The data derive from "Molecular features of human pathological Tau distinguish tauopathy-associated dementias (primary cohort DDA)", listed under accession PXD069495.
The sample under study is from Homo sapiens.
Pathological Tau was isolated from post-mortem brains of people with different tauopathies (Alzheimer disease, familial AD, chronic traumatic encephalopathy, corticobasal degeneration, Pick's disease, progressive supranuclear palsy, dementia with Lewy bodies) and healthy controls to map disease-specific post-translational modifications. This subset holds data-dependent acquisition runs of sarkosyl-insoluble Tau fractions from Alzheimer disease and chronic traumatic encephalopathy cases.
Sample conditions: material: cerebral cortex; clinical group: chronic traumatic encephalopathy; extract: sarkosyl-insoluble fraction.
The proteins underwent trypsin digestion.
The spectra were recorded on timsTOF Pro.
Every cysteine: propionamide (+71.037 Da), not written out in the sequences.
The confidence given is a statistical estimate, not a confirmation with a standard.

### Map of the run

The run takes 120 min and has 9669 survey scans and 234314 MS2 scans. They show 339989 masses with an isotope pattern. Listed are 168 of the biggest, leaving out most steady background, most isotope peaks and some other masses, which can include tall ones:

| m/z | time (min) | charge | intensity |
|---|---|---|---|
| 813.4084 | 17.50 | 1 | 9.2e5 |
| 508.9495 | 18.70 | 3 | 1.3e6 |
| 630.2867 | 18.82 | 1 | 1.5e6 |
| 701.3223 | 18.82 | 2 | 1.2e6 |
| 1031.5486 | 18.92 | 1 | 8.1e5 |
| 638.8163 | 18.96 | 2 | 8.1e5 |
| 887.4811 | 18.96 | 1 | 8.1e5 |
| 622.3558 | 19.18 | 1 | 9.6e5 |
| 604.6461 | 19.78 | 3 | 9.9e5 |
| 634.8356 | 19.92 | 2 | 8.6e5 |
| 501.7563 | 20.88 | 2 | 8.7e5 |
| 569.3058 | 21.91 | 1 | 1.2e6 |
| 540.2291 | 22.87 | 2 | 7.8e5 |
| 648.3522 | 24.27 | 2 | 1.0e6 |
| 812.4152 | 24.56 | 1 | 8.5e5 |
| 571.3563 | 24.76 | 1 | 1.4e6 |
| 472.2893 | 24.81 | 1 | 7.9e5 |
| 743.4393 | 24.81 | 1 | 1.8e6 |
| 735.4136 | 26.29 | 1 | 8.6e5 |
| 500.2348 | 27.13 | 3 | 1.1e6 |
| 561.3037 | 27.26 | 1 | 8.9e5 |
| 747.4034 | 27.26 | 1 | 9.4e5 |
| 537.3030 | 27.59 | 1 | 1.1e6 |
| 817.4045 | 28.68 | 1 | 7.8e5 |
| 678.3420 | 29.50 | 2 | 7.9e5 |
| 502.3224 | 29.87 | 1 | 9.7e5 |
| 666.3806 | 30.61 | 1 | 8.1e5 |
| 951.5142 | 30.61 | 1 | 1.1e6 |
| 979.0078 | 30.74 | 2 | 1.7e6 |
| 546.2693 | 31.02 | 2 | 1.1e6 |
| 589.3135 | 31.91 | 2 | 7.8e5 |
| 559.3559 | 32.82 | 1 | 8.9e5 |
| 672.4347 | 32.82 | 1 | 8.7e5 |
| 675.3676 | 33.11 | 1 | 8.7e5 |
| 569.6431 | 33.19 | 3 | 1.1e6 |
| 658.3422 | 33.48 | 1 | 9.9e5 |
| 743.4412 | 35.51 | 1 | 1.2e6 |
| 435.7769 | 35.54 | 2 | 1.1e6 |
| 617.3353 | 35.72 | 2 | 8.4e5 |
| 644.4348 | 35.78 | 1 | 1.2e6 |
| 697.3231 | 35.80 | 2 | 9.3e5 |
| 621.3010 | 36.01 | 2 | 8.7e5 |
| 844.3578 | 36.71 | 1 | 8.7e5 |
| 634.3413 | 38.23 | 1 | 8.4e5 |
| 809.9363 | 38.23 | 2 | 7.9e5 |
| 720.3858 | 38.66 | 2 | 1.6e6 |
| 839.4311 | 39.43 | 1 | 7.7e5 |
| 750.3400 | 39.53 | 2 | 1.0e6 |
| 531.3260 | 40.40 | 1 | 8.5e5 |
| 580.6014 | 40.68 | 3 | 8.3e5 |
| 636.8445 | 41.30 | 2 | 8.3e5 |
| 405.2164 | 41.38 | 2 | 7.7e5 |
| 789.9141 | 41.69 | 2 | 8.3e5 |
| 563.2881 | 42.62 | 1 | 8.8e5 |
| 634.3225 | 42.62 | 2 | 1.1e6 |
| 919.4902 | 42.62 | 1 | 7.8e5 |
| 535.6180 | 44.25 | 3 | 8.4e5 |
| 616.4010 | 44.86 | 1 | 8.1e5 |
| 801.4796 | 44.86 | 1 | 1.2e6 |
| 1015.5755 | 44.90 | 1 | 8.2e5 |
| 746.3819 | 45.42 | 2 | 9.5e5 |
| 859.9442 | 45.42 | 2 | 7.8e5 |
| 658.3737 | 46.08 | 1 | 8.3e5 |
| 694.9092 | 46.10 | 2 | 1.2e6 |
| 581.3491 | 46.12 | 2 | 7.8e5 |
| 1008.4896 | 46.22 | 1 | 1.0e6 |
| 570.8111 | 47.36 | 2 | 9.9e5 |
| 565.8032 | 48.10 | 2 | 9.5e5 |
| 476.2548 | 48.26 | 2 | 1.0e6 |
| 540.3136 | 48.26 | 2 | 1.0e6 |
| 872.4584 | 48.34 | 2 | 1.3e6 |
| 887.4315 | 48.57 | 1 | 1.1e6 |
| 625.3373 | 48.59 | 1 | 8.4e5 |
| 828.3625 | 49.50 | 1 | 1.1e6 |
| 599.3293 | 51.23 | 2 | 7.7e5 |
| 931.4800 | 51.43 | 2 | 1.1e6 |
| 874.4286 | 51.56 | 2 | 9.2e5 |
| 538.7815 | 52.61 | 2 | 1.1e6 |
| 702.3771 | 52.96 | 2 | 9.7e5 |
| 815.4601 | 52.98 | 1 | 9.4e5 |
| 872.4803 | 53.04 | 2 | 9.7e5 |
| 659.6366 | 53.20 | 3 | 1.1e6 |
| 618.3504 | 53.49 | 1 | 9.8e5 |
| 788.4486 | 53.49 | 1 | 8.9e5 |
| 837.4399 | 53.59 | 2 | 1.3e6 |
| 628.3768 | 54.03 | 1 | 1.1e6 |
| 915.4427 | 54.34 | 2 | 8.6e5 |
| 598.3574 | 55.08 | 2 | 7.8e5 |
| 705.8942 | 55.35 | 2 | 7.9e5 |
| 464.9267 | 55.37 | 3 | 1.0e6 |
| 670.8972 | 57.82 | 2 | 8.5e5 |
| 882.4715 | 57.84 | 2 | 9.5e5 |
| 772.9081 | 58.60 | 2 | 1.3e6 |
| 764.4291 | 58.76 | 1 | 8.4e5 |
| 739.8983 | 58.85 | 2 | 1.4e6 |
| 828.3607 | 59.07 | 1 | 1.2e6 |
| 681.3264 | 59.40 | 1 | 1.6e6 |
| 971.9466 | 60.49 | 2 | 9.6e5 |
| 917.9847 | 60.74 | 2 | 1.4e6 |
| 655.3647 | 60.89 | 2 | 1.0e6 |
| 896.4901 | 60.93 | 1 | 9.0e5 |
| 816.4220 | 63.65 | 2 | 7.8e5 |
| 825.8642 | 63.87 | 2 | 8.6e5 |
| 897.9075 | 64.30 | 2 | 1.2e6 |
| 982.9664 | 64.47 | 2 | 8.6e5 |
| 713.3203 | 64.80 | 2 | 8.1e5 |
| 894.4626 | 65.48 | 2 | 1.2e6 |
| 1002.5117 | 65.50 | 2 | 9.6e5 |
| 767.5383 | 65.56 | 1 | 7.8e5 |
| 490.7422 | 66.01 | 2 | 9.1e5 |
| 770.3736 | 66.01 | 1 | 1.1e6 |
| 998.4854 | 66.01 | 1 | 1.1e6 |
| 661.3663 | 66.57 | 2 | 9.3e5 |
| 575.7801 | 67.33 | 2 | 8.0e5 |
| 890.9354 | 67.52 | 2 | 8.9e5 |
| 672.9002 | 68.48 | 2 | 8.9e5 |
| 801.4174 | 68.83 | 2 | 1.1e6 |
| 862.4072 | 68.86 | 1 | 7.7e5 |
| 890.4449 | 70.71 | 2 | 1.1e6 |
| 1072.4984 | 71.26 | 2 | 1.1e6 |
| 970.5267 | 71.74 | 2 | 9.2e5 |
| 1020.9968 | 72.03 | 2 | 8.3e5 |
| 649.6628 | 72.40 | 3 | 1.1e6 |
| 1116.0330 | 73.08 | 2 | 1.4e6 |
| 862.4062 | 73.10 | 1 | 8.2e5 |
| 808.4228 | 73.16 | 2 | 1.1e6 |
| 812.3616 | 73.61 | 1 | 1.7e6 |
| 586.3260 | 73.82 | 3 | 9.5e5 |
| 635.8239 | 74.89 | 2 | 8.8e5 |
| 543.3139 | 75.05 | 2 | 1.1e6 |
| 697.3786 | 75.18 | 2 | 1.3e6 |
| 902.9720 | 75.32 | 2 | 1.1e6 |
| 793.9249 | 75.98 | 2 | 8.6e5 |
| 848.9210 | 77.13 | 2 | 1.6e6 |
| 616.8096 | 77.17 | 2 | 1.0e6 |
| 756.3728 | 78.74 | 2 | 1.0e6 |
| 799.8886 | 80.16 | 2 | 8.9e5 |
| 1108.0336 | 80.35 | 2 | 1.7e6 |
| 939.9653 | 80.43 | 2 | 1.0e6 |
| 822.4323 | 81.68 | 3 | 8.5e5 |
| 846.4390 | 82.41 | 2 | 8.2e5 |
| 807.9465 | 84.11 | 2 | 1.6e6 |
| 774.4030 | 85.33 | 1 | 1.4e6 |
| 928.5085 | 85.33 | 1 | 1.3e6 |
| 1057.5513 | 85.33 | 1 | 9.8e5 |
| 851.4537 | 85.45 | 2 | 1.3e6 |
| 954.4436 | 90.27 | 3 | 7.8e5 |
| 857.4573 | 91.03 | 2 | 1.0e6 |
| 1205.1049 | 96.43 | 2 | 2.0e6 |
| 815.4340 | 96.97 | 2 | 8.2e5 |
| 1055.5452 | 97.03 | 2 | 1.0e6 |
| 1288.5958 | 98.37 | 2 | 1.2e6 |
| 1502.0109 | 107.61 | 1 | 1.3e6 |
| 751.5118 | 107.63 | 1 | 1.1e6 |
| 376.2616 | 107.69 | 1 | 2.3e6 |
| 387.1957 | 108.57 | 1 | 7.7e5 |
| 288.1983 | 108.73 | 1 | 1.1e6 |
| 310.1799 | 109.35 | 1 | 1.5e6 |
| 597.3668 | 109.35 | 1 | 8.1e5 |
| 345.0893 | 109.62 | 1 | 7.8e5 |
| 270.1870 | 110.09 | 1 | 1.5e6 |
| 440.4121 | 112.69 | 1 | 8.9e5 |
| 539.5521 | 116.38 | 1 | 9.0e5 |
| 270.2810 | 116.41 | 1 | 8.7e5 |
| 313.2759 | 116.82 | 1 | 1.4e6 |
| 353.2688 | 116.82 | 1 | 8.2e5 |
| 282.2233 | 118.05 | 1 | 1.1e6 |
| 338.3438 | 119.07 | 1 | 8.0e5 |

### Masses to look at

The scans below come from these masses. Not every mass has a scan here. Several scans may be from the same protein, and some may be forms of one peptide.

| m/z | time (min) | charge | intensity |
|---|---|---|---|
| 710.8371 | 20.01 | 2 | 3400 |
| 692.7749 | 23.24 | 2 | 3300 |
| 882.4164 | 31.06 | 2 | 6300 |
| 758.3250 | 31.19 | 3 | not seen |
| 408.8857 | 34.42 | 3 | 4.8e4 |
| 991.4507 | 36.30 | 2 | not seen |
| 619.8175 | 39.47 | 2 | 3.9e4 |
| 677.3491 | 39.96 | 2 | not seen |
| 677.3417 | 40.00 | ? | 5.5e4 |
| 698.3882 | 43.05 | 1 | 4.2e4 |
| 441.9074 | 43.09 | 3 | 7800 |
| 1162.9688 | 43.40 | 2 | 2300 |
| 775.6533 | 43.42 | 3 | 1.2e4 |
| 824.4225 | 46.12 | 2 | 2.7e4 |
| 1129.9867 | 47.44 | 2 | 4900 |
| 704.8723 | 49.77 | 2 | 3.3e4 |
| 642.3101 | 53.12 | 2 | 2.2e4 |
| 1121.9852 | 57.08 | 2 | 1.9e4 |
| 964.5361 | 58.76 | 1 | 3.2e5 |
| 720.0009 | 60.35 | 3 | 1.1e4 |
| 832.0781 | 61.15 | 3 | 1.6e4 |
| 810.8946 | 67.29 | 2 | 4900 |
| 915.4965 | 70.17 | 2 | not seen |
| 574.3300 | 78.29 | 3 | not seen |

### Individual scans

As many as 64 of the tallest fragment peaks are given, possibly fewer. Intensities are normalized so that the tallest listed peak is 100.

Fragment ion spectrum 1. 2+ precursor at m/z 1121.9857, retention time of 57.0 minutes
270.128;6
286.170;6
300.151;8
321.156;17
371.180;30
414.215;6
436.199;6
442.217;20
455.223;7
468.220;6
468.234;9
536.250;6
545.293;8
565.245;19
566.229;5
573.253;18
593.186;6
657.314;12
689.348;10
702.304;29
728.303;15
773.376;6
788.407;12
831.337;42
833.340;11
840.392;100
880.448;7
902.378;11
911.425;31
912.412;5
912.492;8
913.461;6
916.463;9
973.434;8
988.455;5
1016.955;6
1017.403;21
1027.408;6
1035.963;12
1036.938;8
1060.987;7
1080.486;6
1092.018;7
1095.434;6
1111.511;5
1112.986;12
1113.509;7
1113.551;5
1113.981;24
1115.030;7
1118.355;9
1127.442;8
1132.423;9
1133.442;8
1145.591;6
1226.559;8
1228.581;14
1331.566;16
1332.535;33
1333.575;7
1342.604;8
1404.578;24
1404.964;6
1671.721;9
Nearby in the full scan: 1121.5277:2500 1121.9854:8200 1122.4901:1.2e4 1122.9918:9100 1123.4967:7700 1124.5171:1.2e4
ID: CPVAMEEADDTVAPSSTFCK - confident
Matched peaks:
321.156 → y2
371.180 → b3
414.215 → a4
442.217 → b4
468.234 → y3
573.253 → b5
702.304 → b6
831.337 → b7
840.392 → y7
902.378 → b8
911.425 → y8
1017.403 → b9
1112.986 → precursor-H2O^2
1132.423 → b10
1226.559 → y11
1332.535 → b12

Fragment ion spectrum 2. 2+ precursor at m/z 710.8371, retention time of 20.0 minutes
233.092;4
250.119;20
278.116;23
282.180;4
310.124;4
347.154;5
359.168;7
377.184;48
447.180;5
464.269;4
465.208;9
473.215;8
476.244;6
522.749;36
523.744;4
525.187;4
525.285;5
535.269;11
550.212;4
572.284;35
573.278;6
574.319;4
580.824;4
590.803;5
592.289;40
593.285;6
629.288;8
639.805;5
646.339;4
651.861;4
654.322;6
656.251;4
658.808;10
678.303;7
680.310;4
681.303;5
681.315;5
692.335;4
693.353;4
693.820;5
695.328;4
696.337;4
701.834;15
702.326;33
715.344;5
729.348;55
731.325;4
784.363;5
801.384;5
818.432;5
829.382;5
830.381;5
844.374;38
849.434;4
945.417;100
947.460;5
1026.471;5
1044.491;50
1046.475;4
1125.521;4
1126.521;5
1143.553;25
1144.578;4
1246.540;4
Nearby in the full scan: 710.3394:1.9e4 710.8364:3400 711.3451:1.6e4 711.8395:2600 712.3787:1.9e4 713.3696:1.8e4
ID: NYVVTDHGSCVR - confident
Matched peaks:
250.119 → a2
278.116 → b2
359.168 → b3-H2O
377.184 → b3
473.215 → y8^2
476.244 → b4
522.749 → y9^2
535.269 → y4
572.284 → y10^2
592.289 → y5
692.335 → b6
701.834 → precursor-H2O^2
702.326 → precursor-NH3^2
729.348 → y6
829.382 → b7
830.381 → b7 iso1
844.374 → y7
945.417 → y8
1026.471 → y9-H2O
1044.491 → y9
1126.521 → y10-NH3
1143.553 → y10
1246.540 → b11

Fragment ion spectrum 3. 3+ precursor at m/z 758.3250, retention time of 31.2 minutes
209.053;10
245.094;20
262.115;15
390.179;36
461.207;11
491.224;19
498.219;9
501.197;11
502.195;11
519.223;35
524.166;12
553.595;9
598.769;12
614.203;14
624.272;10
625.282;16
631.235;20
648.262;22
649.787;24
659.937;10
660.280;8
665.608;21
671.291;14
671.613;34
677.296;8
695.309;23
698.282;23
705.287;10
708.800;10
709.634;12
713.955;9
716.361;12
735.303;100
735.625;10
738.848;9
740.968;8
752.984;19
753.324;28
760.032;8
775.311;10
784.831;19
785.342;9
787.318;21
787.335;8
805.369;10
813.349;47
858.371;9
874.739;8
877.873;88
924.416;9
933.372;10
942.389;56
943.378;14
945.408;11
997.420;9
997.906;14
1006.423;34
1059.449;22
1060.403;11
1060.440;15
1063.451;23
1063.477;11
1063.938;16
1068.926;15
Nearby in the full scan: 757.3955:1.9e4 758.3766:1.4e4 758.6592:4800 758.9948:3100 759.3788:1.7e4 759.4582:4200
ID: FNQEEGVGDTHNSYAYDGNR - confident
Matched peaks:
245.094 → b2-NH3
262.115 → b2
390.179 → b3
461.207 → y4
491.224 → a4
501.197 → int(NQEE)
502.195 → b4-NH3
519.223 → b4
598.769 → y10^2
624.272 → y5
631.235 → b5-NH3
648.262 → b5
677.296 → y6-H2O
695.309 → y6
698.282 → y12-NH3^2
705.287 → b6
735.303 → y13^2
784.831 → y14^2
787.318 → b7-NH3
813.349 → y15^2
858.371 → y7
877.873 → y16^2
933.372 → y17-H2O^2
942.389 → y17^2
945.408 → y8
997.420 → y18-H2O^2
997.906 → y18-NH3^2
1006.423 → y18^2
1059.449 → y9
1060.440 → b10-NH3
1063.451 → y19^2

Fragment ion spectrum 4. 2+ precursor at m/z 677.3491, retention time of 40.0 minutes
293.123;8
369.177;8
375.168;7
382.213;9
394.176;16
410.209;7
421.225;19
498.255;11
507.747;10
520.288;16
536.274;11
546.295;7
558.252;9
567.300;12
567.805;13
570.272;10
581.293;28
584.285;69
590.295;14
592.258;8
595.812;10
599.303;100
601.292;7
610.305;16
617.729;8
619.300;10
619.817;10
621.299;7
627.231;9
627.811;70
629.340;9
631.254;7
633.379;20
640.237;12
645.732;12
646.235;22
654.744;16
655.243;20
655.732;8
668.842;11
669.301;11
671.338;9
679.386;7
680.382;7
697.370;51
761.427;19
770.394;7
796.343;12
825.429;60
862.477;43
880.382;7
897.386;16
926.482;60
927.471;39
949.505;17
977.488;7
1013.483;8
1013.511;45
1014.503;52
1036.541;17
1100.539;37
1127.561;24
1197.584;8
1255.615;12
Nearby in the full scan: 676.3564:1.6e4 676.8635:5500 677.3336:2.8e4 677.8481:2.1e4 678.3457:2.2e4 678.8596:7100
ID: VGPSSTQLYM[+15.9949]VR - confident
Matched peaks:
410.209 → b5-H2O
421.225 → y3
498.255 → y8-H2O^2
520.288 → y4-CH4SO
567.300 → y10-CH4SO^2
567.805 → y10-CH4SO^2 iso1
584.285 → y4
590.295 → y10-H2O^2
595.812 → y11-CH4SO^2
599.303 → y10^2
619.300 → y11-NH3^2
627.811 → y11^2
668.842 → precursor-NH3^2
697.370 → y5
761.427 → y6-CH4SO
770.394 → b8
825.429 → y6
862.477 → y7-CH4SO
926.482 → y7
949.505 → y8-CH4SO
1013.511 → y8
1036.541 → y9-CH4SO
1100.539 → y9
1197.584 → y10

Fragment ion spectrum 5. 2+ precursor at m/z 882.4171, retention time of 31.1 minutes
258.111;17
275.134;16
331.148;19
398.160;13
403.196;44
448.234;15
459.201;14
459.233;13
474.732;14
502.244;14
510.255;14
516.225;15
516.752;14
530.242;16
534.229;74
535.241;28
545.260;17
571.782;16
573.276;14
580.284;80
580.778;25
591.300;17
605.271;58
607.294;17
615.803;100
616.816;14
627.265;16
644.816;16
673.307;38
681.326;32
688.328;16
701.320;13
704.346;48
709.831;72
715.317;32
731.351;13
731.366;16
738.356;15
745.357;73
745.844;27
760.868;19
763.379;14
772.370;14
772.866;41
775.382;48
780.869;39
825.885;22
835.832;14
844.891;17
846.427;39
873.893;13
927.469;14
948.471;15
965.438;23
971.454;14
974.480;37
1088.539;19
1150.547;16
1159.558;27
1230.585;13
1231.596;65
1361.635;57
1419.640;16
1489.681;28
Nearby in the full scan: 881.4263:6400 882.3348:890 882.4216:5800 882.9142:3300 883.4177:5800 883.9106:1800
ID: NPHVQQAAQNAAMGAAQG - confident
Matched peaks:
258.111 → y3-NH3
275.134 → y3
331.148 → b3-H2O
403.196 → y5
448.234 → b4
534.229 → y6
580.284 → b11^2
605.271 → y7
607.294 → b12-NH3^2
615.803 → b12^2
681.326 → b13^2
701.320 → b14-NH3^2
704.346 → b6
709.831 → b14^2
745.357 → b15^2
772.370 → b16-NH3^2
775.382 → b7
780.869 → b16^2
844.891 → b17^2
846.427 → b8
873.893 → precursor-NH3^2
974.480 → b9
1088.539 → b10
1159.558 → b11
1230.585 → b12
1361.635 → b13
1489.681 → b15

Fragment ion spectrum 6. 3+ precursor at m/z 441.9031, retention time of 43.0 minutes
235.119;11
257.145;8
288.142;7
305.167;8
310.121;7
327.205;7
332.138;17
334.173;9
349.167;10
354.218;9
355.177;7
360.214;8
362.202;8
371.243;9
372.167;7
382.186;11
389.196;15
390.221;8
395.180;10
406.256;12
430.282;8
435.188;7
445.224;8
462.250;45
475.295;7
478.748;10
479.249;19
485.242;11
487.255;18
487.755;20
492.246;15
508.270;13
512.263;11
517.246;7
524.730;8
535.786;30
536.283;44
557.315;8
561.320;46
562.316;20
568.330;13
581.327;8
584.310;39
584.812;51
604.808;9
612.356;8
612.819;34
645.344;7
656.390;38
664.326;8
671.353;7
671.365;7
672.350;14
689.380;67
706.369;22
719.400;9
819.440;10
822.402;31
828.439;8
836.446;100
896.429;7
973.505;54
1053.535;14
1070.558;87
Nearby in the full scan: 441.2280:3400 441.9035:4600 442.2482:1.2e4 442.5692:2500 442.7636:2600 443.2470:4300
ID: VGPPHFQVICR - confident
Matched peaks:
235.119 → int(PH)
332.138 → y2-NH3
349.167 → y2
382.186 → int(PHF)
389.196 → int(GPPH)
445.224 → y3-NH3
462.250 → y3
478.748 → y7-NH3^2
487.255 → y7^2
487.755 → y7^2 iso1
512.263 → int(HFQV)
535.786 → y8^2
561.320 → y4
584.310 → y9^2
584.812 → y9^2 iso1
612.819 → y10^2
672.350 → y5-NH3
689.380 → y5
706.369 → int(PPHFQV)
836.446 → y6
973.505 → y7
1053.535 → y8-NH3
1070.558 → y8

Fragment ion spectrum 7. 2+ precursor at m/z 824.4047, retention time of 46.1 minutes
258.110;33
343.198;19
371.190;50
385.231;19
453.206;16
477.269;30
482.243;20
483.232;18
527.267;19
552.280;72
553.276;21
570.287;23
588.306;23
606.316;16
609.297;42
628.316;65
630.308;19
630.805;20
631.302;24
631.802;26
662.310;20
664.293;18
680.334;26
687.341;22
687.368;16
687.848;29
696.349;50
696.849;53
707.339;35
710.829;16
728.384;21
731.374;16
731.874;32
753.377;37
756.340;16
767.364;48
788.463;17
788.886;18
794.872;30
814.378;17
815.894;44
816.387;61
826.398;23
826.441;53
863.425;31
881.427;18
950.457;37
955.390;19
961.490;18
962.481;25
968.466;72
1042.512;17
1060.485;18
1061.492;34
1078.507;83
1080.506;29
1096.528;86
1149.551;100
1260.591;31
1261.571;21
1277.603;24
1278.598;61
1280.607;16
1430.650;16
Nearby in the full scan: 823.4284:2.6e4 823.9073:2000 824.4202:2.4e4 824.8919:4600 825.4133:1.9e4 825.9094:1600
ID: ADALQAGAS[-18.0106]QFETSAAK - likely
Matched peaks:
258.110 → b3
343.198 → a4
371.190 → b4
477.269 → y5
552.280 → b6-H2O
570.287 → b6
588.306 → y6-H2O
606.316 → y6
609.297 → b7-H2O
630.308 → y13-H2O^2
630.805 → y13-NH3^2
631.302 → y13-NH3^2 iso1
631.802 → y13-NH3^2 iso2
680.334 → b8-H2O
687.341 → y14-NH3^2
687.848 → y14-NH3^2 iso1
731.374 → y15^2
753.377 → y7
767.364 → b9
788.886 → y16^2
815.894 → precursor-NH3^2
863.425 → y8-H2O
881.427 → y8
950.457 → y9
1042.512 → b11
1060.485 → y11-H2O
1061.492 → y11-NH3
1078.507 → y11
1149.551 → y12
1260.591 → y13-NH3
1277.603 → y13
1430.650 → b15

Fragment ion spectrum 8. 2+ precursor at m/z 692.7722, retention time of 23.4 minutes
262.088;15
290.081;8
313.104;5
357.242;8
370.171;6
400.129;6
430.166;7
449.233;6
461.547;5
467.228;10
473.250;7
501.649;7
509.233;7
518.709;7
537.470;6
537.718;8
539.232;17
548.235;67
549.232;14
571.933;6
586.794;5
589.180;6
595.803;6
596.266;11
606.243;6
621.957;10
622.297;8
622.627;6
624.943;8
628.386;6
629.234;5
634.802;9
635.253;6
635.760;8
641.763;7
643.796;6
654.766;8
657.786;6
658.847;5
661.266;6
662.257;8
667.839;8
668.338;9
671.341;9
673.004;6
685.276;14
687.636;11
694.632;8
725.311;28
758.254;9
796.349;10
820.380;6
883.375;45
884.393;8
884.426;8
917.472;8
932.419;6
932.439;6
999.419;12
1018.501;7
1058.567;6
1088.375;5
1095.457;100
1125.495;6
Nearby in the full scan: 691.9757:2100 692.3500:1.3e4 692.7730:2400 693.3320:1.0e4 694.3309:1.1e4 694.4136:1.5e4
ID: DCPDSAEEYER - confident
Matched peaks:
262.088 → a2
290.081 → b2
467.228 → y3
539.232 → y9-H2O^2
548.235 → y9^2
596.266 → y4
635.253 → y10^2
635.760 → y10^2 iso1
725.311 → y5
796.349 → y6
883.375 → y7
1095.457 → y9

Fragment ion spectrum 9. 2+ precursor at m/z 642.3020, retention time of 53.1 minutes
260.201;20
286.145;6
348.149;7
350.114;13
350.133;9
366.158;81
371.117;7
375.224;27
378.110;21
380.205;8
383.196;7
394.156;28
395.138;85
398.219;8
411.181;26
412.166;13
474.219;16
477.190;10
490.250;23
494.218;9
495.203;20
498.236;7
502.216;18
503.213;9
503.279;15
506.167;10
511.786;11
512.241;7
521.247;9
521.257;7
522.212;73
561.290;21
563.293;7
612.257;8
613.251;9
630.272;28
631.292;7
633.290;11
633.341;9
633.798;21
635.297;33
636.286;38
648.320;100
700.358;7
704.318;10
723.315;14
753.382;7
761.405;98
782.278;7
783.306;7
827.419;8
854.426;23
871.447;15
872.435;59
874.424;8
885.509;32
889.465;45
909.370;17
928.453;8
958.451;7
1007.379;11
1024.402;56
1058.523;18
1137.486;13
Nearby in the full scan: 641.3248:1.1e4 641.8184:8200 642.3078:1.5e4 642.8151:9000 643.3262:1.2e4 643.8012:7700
ID: FQFQGDADDLK - probable
Matched peaks:
260.201 → y2
375.224 → y3
490.250 → y4
561.290 → y5
633.290 → precursor-H2O^2
723.315 → b6
909.370 → b8
1007.379 → b9-NH3
1024.402 → b9
1137.486 → b10

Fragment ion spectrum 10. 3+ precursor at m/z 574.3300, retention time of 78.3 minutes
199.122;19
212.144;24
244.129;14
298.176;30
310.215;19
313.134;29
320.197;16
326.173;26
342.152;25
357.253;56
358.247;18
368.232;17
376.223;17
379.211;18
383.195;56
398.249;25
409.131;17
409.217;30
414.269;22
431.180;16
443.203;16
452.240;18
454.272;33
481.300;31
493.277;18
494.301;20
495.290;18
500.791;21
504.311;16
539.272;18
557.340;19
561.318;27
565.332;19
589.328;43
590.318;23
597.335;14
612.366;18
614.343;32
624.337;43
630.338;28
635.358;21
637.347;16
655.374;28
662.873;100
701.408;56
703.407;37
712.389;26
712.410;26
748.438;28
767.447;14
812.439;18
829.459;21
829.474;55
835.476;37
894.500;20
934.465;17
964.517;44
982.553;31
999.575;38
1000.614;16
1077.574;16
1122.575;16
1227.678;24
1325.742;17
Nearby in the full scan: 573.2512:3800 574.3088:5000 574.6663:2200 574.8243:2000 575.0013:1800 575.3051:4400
ID: SPIVPDLGLQIHYLR - probable
Matched peaks:
298.176 → b3
310.215 → int(PIV)
326.173 → int(PDL)
379.211 → int(QIH)
383.195 → int(PDLG)
494.301 → b5
614.343 → y10^2
624.337 → int(PDLGLQ)
662.873 → y11^2
701.408 → y5
703.407 → y12-H2O^2
712.410 → y12^2
812.439 → y6-NH3
829.474 → y6
982.553 → y8-NH3
999.575 → y8
1227.678 → y10

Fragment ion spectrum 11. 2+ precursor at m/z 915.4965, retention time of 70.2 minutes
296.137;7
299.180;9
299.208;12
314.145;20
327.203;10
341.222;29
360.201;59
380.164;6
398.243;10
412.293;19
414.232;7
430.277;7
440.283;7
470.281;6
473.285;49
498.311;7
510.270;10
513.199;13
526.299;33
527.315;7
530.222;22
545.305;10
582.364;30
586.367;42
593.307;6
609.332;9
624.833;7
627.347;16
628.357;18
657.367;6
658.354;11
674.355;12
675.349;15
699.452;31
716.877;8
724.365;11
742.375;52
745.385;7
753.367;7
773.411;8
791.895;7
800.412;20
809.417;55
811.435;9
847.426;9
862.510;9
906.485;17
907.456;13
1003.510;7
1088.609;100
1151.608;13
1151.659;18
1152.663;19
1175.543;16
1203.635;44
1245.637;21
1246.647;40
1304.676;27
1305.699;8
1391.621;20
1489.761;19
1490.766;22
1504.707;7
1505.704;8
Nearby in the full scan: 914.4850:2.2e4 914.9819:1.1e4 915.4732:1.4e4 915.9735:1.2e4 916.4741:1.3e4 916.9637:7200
ID: VIQGQTDPEYLLLGQR - confident
Matched peaks:
314.145 → int(QGQ)
341.222 → b3
360.201 → y3
398.243 → b4
473.285 → y4
526.299 → b5
586.367 → y5
593.307 → y10-H2O^2
609.332 → b6-H2O
627.347 → b6
699.452 → y6
716.877 → y12^2
724.365 → b7-H2O
742.375 → b7
745.385 → y13^2
800.412 → y14-H2O^2
809.417 → y14^2
862.510 → y7
906.485 → precursor-H2O^2
1088.609 → y9
1203.635 → y10
1304.676 → y11
1489.761 → y13
1490.766 → y13 iso1

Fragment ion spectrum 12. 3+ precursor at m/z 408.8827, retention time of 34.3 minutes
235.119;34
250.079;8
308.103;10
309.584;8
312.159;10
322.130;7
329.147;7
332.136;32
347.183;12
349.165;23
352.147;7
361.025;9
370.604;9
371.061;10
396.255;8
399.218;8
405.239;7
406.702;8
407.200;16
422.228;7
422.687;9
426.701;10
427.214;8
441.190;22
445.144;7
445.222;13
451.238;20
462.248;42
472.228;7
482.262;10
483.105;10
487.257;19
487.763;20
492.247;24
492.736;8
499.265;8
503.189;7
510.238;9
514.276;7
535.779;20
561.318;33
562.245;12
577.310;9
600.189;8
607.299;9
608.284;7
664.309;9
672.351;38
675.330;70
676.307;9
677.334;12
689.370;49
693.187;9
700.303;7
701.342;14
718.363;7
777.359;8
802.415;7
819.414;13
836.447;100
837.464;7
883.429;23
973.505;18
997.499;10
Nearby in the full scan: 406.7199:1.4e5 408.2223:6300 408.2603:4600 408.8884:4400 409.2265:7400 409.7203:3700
Against scan 6, the neutral mass is about 99.06 Da lighter. Shared peaks include scan 6's y2, y3, y4, y5, y6, y7, y7^2 and y8^2.
ID: GPPHFQVICR - confident
Matched peaks:
235.119 → int(PH)
332.136 → y2-NH3
349.165 → y2
445.222 → y3-NH3
462.248 → y3
487.257 → y7^2
487.763 → y7^2 iso1
535.779 → y8^2
561.318 → y4
607.299 → int(PPHFQ)
664.309 → b6
672.351 → y5-NH3
689.370 → y5
819.414 → y6-NH3
836.447 → y6
973.505 → y7

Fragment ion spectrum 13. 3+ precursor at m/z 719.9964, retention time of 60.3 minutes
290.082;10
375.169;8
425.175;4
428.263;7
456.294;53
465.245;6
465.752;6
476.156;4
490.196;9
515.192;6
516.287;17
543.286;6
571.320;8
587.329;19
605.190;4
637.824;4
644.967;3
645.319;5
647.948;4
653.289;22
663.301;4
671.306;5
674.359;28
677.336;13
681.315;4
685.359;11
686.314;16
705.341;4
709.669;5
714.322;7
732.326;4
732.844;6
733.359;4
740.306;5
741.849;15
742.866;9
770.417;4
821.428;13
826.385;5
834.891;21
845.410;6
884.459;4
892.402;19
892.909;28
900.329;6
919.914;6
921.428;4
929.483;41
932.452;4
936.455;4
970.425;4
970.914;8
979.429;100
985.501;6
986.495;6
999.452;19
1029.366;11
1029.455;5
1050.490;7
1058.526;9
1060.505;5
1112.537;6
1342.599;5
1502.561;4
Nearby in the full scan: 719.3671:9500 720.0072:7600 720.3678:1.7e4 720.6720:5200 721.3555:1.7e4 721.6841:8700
ID: TVCDWETGHEPFNDPALR - confident
Matched peaks:
290.082 → int(CD)
375.169 → b3
425.175 → int(ETGH)
456.294 → y4
465.245 → y8^2
476.156 → int(CDW)
490.196 → b4
571.320 → y5
653.289 → y16^3
677.336 → y12^2
685.359 → y6
686.314 → y17^3
714.322 → precursor-NH3^3
732.844 → y13-H2O^2
741.849 → y13^2
826.385 → y14-NH3^2
834.891 → y14^2
892.402 → y15^2
892.909 → y15^2 iso1
929.483 → y8
970.425 → y16-H2O^2
970.914 → y16-NH3^2
979.429 → y16^2
1058.526 → y9

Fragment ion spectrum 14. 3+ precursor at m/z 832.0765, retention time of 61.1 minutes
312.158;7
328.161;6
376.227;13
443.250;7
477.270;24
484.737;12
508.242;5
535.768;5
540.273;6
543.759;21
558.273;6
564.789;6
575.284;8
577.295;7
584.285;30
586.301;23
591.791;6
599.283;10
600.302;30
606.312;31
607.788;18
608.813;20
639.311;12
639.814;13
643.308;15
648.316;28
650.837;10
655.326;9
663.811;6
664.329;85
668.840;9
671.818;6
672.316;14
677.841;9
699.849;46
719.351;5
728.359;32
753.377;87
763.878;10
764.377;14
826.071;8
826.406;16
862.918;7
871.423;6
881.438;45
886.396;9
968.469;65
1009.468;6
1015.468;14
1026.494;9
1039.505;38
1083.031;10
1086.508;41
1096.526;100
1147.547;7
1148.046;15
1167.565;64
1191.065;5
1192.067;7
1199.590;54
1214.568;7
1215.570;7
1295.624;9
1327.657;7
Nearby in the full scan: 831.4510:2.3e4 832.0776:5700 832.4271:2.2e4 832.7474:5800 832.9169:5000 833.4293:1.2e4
ID: LSELDDRADALQAGASQFETSAAK - confident
Matched peaks:
312.158 → b3-H2O
328.161 → int(QAGA)
443.250 → b4
477.270 → y5
484.737 → y9^2
508.242 → b9^2
540.273 → b5-H2O
543.759 → b10^2
558.273 → b5
575.284 → y12-H2O^2
584.285 → y12^2
591.791 → b11-NH3^2
600.302 → b11^2
606.312 → y6
639.311 → y13-H2O^2
639.814 → y13-H2O^2 iso1
648.316 → y13^2
655.326 → b12-H2O^2
664.329 → b12^2
699.849 → b13^2
719.351 → b14-H2O^2
728.359 → b14^2
753.377 → y7
763.878 → b15^2
764.377 → b15^2 iso1
826.071 → precursor-H2O^3
826.406 → precursor-NH3^3
862.918 → b17-NH3^2
871.423 → b17^2
881.438 → y8
968.469 → y9
1009.468 → b19^2
1015.468 → b9
1026.494 → y20^2
1039.505 → y10
1083.031 → y21^2
1086.508 → b10
1096.526 → y11
1147.547 → y22^2
1148.046 → y22^2 iso1
1167.565 → y12
1191.065 → y23^2
1199.590 → b11
1295.624 → y13
1327.657 → b12

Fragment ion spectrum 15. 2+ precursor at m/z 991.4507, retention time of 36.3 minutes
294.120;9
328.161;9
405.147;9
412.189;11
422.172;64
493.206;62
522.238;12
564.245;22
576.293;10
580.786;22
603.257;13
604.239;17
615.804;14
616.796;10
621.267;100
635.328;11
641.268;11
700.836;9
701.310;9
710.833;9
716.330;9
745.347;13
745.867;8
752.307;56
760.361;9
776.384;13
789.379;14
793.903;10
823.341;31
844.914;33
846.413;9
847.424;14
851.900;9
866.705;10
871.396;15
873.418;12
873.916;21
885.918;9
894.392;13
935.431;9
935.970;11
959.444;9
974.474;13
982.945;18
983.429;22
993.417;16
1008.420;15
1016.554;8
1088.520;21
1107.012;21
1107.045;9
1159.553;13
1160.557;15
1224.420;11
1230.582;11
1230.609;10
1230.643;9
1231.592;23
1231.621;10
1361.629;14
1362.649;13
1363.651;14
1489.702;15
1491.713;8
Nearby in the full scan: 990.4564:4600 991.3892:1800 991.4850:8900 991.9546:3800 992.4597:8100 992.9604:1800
Relative to scan 5, this peptide measures about 218.07 Da heavier. Shared peaks include scan 5's b9, b10, b11, b12, b12^2, b13, b15 and b15^2. Moved by the same mass: that scan's y3 to 493.206 (y5 here), y5 to 621.267 (y7 here), y6 to 752.307 (y8 here), y7 to 823.341 (y9 here).
ID: NPHVQQAAQNAAMGAAQGAM[+15.9949] - confident
Matched peaks:
328.161 → int(QQA)
405.147 → y4-NH3
422.172 → y4
493.206 → y5
564.245 → y6
576.293 → b5
604.239 → y7-NH3
615.804 → b12^2
621.267 → y7
700.836 → b14-H2O^2
701.310 → b14-NH3^2
745.347 → b15^2
752.307 → y8
823.341 → y9
844.914 → b17^2
846.413 → b8
873.418 → b18^2
873.916 → b18^2 iso1
885.918 → y18^2
894.392 → y10
974.474 → b9
982.945 → precursor-NH3^2
1008.420 → y11
1088.520 → b10
1159.553 → b11
1160.557 → b11 iso1
1230.609 → b12
1231.621 → b12 iso1
1361.629 → b13
1489.702 → b15

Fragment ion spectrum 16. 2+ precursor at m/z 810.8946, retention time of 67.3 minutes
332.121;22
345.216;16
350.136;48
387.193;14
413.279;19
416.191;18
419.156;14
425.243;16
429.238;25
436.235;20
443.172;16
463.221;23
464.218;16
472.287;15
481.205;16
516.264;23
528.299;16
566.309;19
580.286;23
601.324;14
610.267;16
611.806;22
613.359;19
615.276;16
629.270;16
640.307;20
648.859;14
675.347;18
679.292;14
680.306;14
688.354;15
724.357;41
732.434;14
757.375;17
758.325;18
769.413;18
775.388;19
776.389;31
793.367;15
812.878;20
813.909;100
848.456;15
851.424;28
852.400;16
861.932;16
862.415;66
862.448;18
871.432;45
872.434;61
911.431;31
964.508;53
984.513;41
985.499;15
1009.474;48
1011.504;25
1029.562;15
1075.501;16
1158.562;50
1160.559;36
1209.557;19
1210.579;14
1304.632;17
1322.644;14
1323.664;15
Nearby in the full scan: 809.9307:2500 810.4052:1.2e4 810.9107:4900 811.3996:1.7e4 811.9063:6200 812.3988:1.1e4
ID: YADICLFNTAQYK - probable
Matched peaks:
332.121 → b3-H2O
350.136 → b3
463.221 → b4
724.357 → y6
871.432 → y7
984.513 → y8
1158.562 → y9

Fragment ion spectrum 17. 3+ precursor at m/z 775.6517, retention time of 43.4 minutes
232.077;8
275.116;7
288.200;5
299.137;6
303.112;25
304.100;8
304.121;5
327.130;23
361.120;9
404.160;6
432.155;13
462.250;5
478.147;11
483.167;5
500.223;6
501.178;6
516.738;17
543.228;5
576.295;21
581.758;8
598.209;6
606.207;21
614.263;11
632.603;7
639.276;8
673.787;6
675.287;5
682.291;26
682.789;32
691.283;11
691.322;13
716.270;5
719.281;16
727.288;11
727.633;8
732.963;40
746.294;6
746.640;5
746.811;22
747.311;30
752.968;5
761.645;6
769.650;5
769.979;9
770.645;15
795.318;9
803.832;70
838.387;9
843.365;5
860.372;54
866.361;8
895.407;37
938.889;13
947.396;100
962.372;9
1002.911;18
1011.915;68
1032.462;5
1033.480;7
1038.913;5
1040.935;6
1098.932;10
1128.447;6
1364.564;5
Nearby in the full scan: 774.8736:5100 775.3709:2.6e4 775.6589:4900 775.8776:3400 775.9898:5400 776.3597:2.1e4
ID: AGCECLNESDEHGFDNCLR - confident
Matched peaks:
232.077 → int(GC)
275.116 → a3
288.200 → y2
303.112 → b3
361.120 → int(GCE)
404.160 → a4
432.155 → b4
462.250 → y3
516.738 → y8^2
576.295 → y4
606.207 → b5
682.291 → y11^2
682.789 → y11^2 iso1
691.322 → y5
719.281 → b6
732.963 → y17^3
746.811 → y12^2
747.311 → y12^2 iso1
769.650 → precursor-H2O^3
769.979 → precursor-NH3^3
795.318 → y13-NH3^2
803.832 → y13^2
838.387 → y6
860.372 → y14^2
895.407 → y7
938.889 → y15-NH3^2
947.396 → y15^2
962.372 → b8
1002.911 → y16-H2O^2
1011.915 → y16^2
1032.462 → y8
1098.932 → y17^2

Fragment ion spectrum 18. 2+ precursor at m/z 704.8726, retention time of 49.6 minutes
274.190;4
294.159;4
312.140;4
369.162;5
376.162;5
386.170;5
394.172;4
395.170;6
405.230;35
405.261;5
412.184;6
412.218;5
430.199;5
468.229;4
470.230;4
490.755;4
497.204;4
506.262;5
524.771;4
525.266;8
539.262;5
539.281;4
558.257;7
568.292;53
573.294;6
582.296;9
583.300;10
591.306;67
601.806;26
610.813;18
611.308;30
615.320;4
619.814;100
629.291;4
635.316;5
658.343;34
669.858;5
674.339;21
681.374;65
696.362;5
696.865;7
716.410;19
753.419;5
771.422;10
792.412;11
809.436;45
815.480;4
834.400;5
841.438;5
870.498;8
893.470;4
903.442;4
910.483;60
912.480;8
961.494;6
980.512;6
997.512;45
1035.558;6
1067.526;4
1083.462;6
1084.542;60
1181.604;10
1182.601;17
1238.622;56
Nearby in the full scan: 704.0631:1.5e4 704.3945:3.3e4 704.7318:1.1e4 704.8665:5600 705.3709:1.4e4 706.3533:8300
ID: AVGPSSTQLYMVR - confident
Matched peaks:
274.190 → y2
405.230 → y3
412.218 → b5
490.755 → y8-NH3^2
506.262 → int(TQLY)
568.292 → y4
582.296 → b7-H2O
591.306 → y10^2
610.813 → y11-H2O^2
611.308 → y11-NH3^2
619.814 → y11^2
681.374 → y5
696.362 → precursor-NH3^2
696.865 → precursor-NH3^2 iso1
792.412 → y6-NH3
809.436 → y6
841.438 → b9
893.470 → y7-NH3
910.483 → y7
997.512 → y8
1067.526 → y9-NH3
1084.542 → y9
1181.604 → y10
1238.622 → y11

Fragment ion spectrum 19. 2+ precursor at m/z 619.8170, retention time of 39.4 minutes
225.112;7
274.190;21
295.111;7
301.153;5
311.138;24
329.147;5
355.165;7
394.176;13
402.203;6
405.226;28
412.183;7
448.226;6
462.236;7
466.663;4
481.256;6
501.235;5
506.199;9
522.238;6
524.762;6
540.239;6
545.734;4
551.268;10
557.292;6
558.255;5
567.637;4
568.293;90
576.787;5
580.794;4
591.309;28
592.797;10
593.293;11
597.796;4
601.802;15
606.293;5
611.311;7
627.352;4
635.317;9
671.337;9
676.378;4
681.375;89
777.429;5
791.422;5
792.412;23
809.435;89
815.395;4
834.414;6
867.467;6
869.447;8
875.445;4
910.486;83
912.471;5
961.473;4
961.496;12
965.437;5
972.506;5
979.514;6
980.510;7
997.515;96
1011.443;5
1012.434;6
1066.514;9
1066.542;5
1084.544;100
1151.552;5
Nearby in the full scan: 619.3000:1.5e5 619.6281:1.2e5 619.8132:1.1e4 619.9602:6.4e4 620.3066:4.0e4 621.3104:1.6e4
Relative to scan 18, this peptide measures about 170.11 Da lighter. The peaks in common include scan 18's y3, y4, y5, y6, y7, y8, y9 and y10^2. Shifted by that mass: that scan's b9 to 671.337 (b7 here).
ID: GPSSTQLYMVR - confident
Matched peaks:
274.190 → y2
295.111 → int(YM)
301.153 → a4
311.138 → b4-H2O
329.147 → b4
405.226 → y3
412.183 → b5-H2O
501.235 → int(PSSTQ)
540.239 → b6-H2O
551.268 → y4-NH3
558.255 → b6
568.293 → y4
591.309 → y10^2
611.311 → precursor-NH3^2
671.337 → b7
681.375 → y5
792.412 → y6-NH3
809.435 → y6
834.414 → b8
910.486 → y7
965.437 → b9
979.514 → y8-H2O
997.515 → y8
1066.542 → y9-H2O
1084.544 → y9

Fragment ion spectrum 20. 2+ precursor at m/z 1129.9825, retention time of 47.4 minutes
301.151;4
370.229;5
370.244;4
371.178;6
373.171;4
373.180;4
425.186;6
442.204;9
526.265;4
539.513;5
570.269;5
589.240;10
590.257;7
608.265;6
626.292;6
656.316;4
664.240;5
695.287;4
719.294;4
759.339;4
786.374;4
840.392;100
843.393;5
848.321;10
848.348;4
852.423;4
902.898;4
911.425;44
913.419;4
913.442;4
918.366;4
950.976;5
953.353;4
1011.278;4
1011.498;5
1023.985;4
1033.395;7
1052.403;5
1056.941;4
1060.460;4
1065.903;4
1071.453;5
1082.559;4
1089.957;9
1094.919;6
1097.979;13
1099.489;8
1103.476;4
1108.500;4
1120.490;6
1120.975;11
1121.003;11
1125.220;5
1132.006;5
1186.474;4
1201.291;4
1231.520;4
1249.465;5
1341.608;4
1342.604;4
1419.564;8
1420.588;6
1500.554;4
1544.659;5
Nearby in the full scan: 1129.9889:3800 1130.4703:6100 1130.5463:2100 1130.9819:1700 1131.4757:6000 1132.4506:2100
Against scan 1, the neutral mass is about 15.99 Da heavier. Shared peaks include scan 1's b3, y7 and y8. Shifted by that mass: scan 1's b5 to 589.240, b8 to 918.366, b9 to 1033.395.
ID: CPVAM[+15.9949]EEADDTVAPSSTFCK - probable
Matched peaks:
371.178 → b3
373.171 → int(PSST)
442.204 → b4
589.240 → b5
656.316 → y5
840.392 → y7
911.425 → y8
918.366 → b8
1033.395 → b9
1097.979 → precursor-CH4SO^2
1120.975 → precursor-H2O^2
1249.465 → b11
1341.608 → y12
1342.604 → y12 iso1
1419.564 → b13

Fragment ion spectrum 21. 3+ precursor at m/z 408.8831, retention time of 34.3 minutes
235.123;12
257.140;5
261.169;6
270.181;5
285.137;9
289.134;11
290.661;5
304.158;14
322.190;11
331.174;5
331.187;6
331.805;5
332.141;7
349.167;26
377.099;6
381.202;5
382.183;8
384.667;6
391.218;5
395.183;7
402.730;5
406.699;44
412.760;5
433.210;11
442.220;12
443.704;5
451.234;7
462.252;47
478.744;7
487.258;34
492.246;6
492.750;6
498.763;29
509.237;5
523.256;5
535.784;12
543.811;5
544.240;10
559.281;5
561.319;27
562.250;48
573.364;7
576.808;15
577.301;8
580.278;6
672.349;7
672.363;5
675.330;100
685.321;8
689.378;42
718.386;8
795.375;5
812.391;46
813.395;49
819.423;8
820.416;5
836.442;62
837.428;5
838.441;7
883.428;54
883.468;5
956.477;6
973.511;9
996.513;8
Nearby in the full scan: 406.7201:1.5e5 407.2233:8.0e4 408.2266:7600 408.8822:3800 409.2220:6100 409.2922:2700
Same precursor as scan 12 and at about the same time. Recurring here: that scan's y2, y3, y4, y5, y6, y7, y7^2 and y8^2.
ID: GPPHFQVICR - confident
Matched peaks:
332.141 → y2-NH3
349.167 → y2
462.252 → y3
478.744 → y7-NH3^2
487.258 → y7^2
535.784 → y8^2
561.319 → y4
672.349 → y5-NH3
689.378 → y5
819.423 → y6-NH3
836.442 → y6
956.477 → y7-NH3
973.511 → y7

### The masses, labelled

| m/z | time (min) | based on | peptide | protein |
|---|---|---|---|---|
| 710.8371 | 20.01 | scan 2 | NYVVTDHGSCVR | EGFR |
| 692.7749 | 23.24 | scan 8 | DCPDSAEEYER | CYFIP1 |
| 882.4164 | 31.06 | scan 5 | NPHVQQAAQNAAMGAAQG | SCAMP5 |
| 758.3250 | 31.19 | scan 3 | FNQEEGVGDTHNSYAYDGNR | RNF123 |
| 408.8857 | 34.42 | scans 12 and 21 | GPPHFQVICR | CYFIP1 |
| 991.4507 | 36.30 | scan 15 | NPHVQQAAQNAAMGAAQGAM[+15.9949] | SCAMP5 |
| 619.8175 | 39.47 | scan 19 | GPSSTQLYMVR | CYFIP1 |
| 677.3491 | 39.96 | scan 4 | VGPSSTQLYM[+15.9949]VR | CYFIP1 |
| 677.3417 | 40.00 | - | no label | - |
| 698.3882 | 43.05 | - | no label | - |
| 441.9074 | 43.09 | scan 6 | VGPPHFQVICR | CYFIP1 |
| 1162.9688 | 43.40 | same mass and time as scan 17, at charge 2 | AGCECLNESDEHGFDNCLR | TXNL1 |
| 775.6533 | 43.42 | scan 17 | AGCECLNESDEHGFDNCLR | TXNL1 |
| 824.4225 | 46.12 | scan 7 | ADALQAGAS[-18.0106]QFETSAAK (uncertain) | VAMP2 (or a close relative), if the peptide is right |
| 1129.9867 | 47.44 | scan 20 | CPVAM[+15.9949]EEADDTVAPSSTFCK | ARRB1 |
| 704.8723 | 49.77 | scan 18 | AVGPSSTQLYMVR | CYFIP1 |
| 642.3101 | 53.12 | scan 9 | FQFQGDADDLK | SPTB |
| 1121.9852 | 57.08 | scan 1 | CPVAMEEADDTVAPSSTFCK | ARRB1 |
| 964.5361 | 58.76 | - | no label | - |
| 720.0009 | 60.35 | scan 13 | TVCDWETGHEPFNDPALR | CYFIP1 |
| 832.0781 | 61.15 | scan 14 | LSELDDRADALQAGASQFETSAAK | VAMP2 (or a close relative) |
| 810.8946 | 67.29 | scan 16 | YADICLFNTAQYK | ARRB1 |
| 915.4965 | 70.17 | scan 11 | VIQGQTDPEYLLLGQR | SPTB |
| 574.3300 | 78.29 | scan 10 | SPIVPDLGLQIHYLR | RNF123 |

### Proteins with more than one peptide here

- Scans 1, 16 and 20: 2 peptides of Beta-arrestin-1 (ARRB1, P49407). These scans cover residues 238-270 of its 418 residues.
- Scans 3 and 10: 2 peptides of E3 ubiquitin-protein ligase RNF123 (RNF123, Q5XPI4). These scans cover residues 158-177 and 392-406 of its 1314 residues.
- Scans 4, 6, 8, 12, 13, 18, 19 and 21: 7 peptides of Cytoplasmic FMR1-interacting protein 1 (CYFIP1, Q7L576). These scans cover residues 427-437, 517-534, 551-563 and 909-919 of its 1253 residues.
- Scans 5 and 15: 2 peptides of Secretory carrier-associated membrane protein 5 (SCAMP5, Q8TAC9). These scans cover residues 197-216 of its 235 residues.
- Scans 9 and 11: 2 peptides of Spectrin beta chain, erythrocytic (SPTB, P11277). These scans cover residues 746-756 and 1127-1142 of its 2137 residues.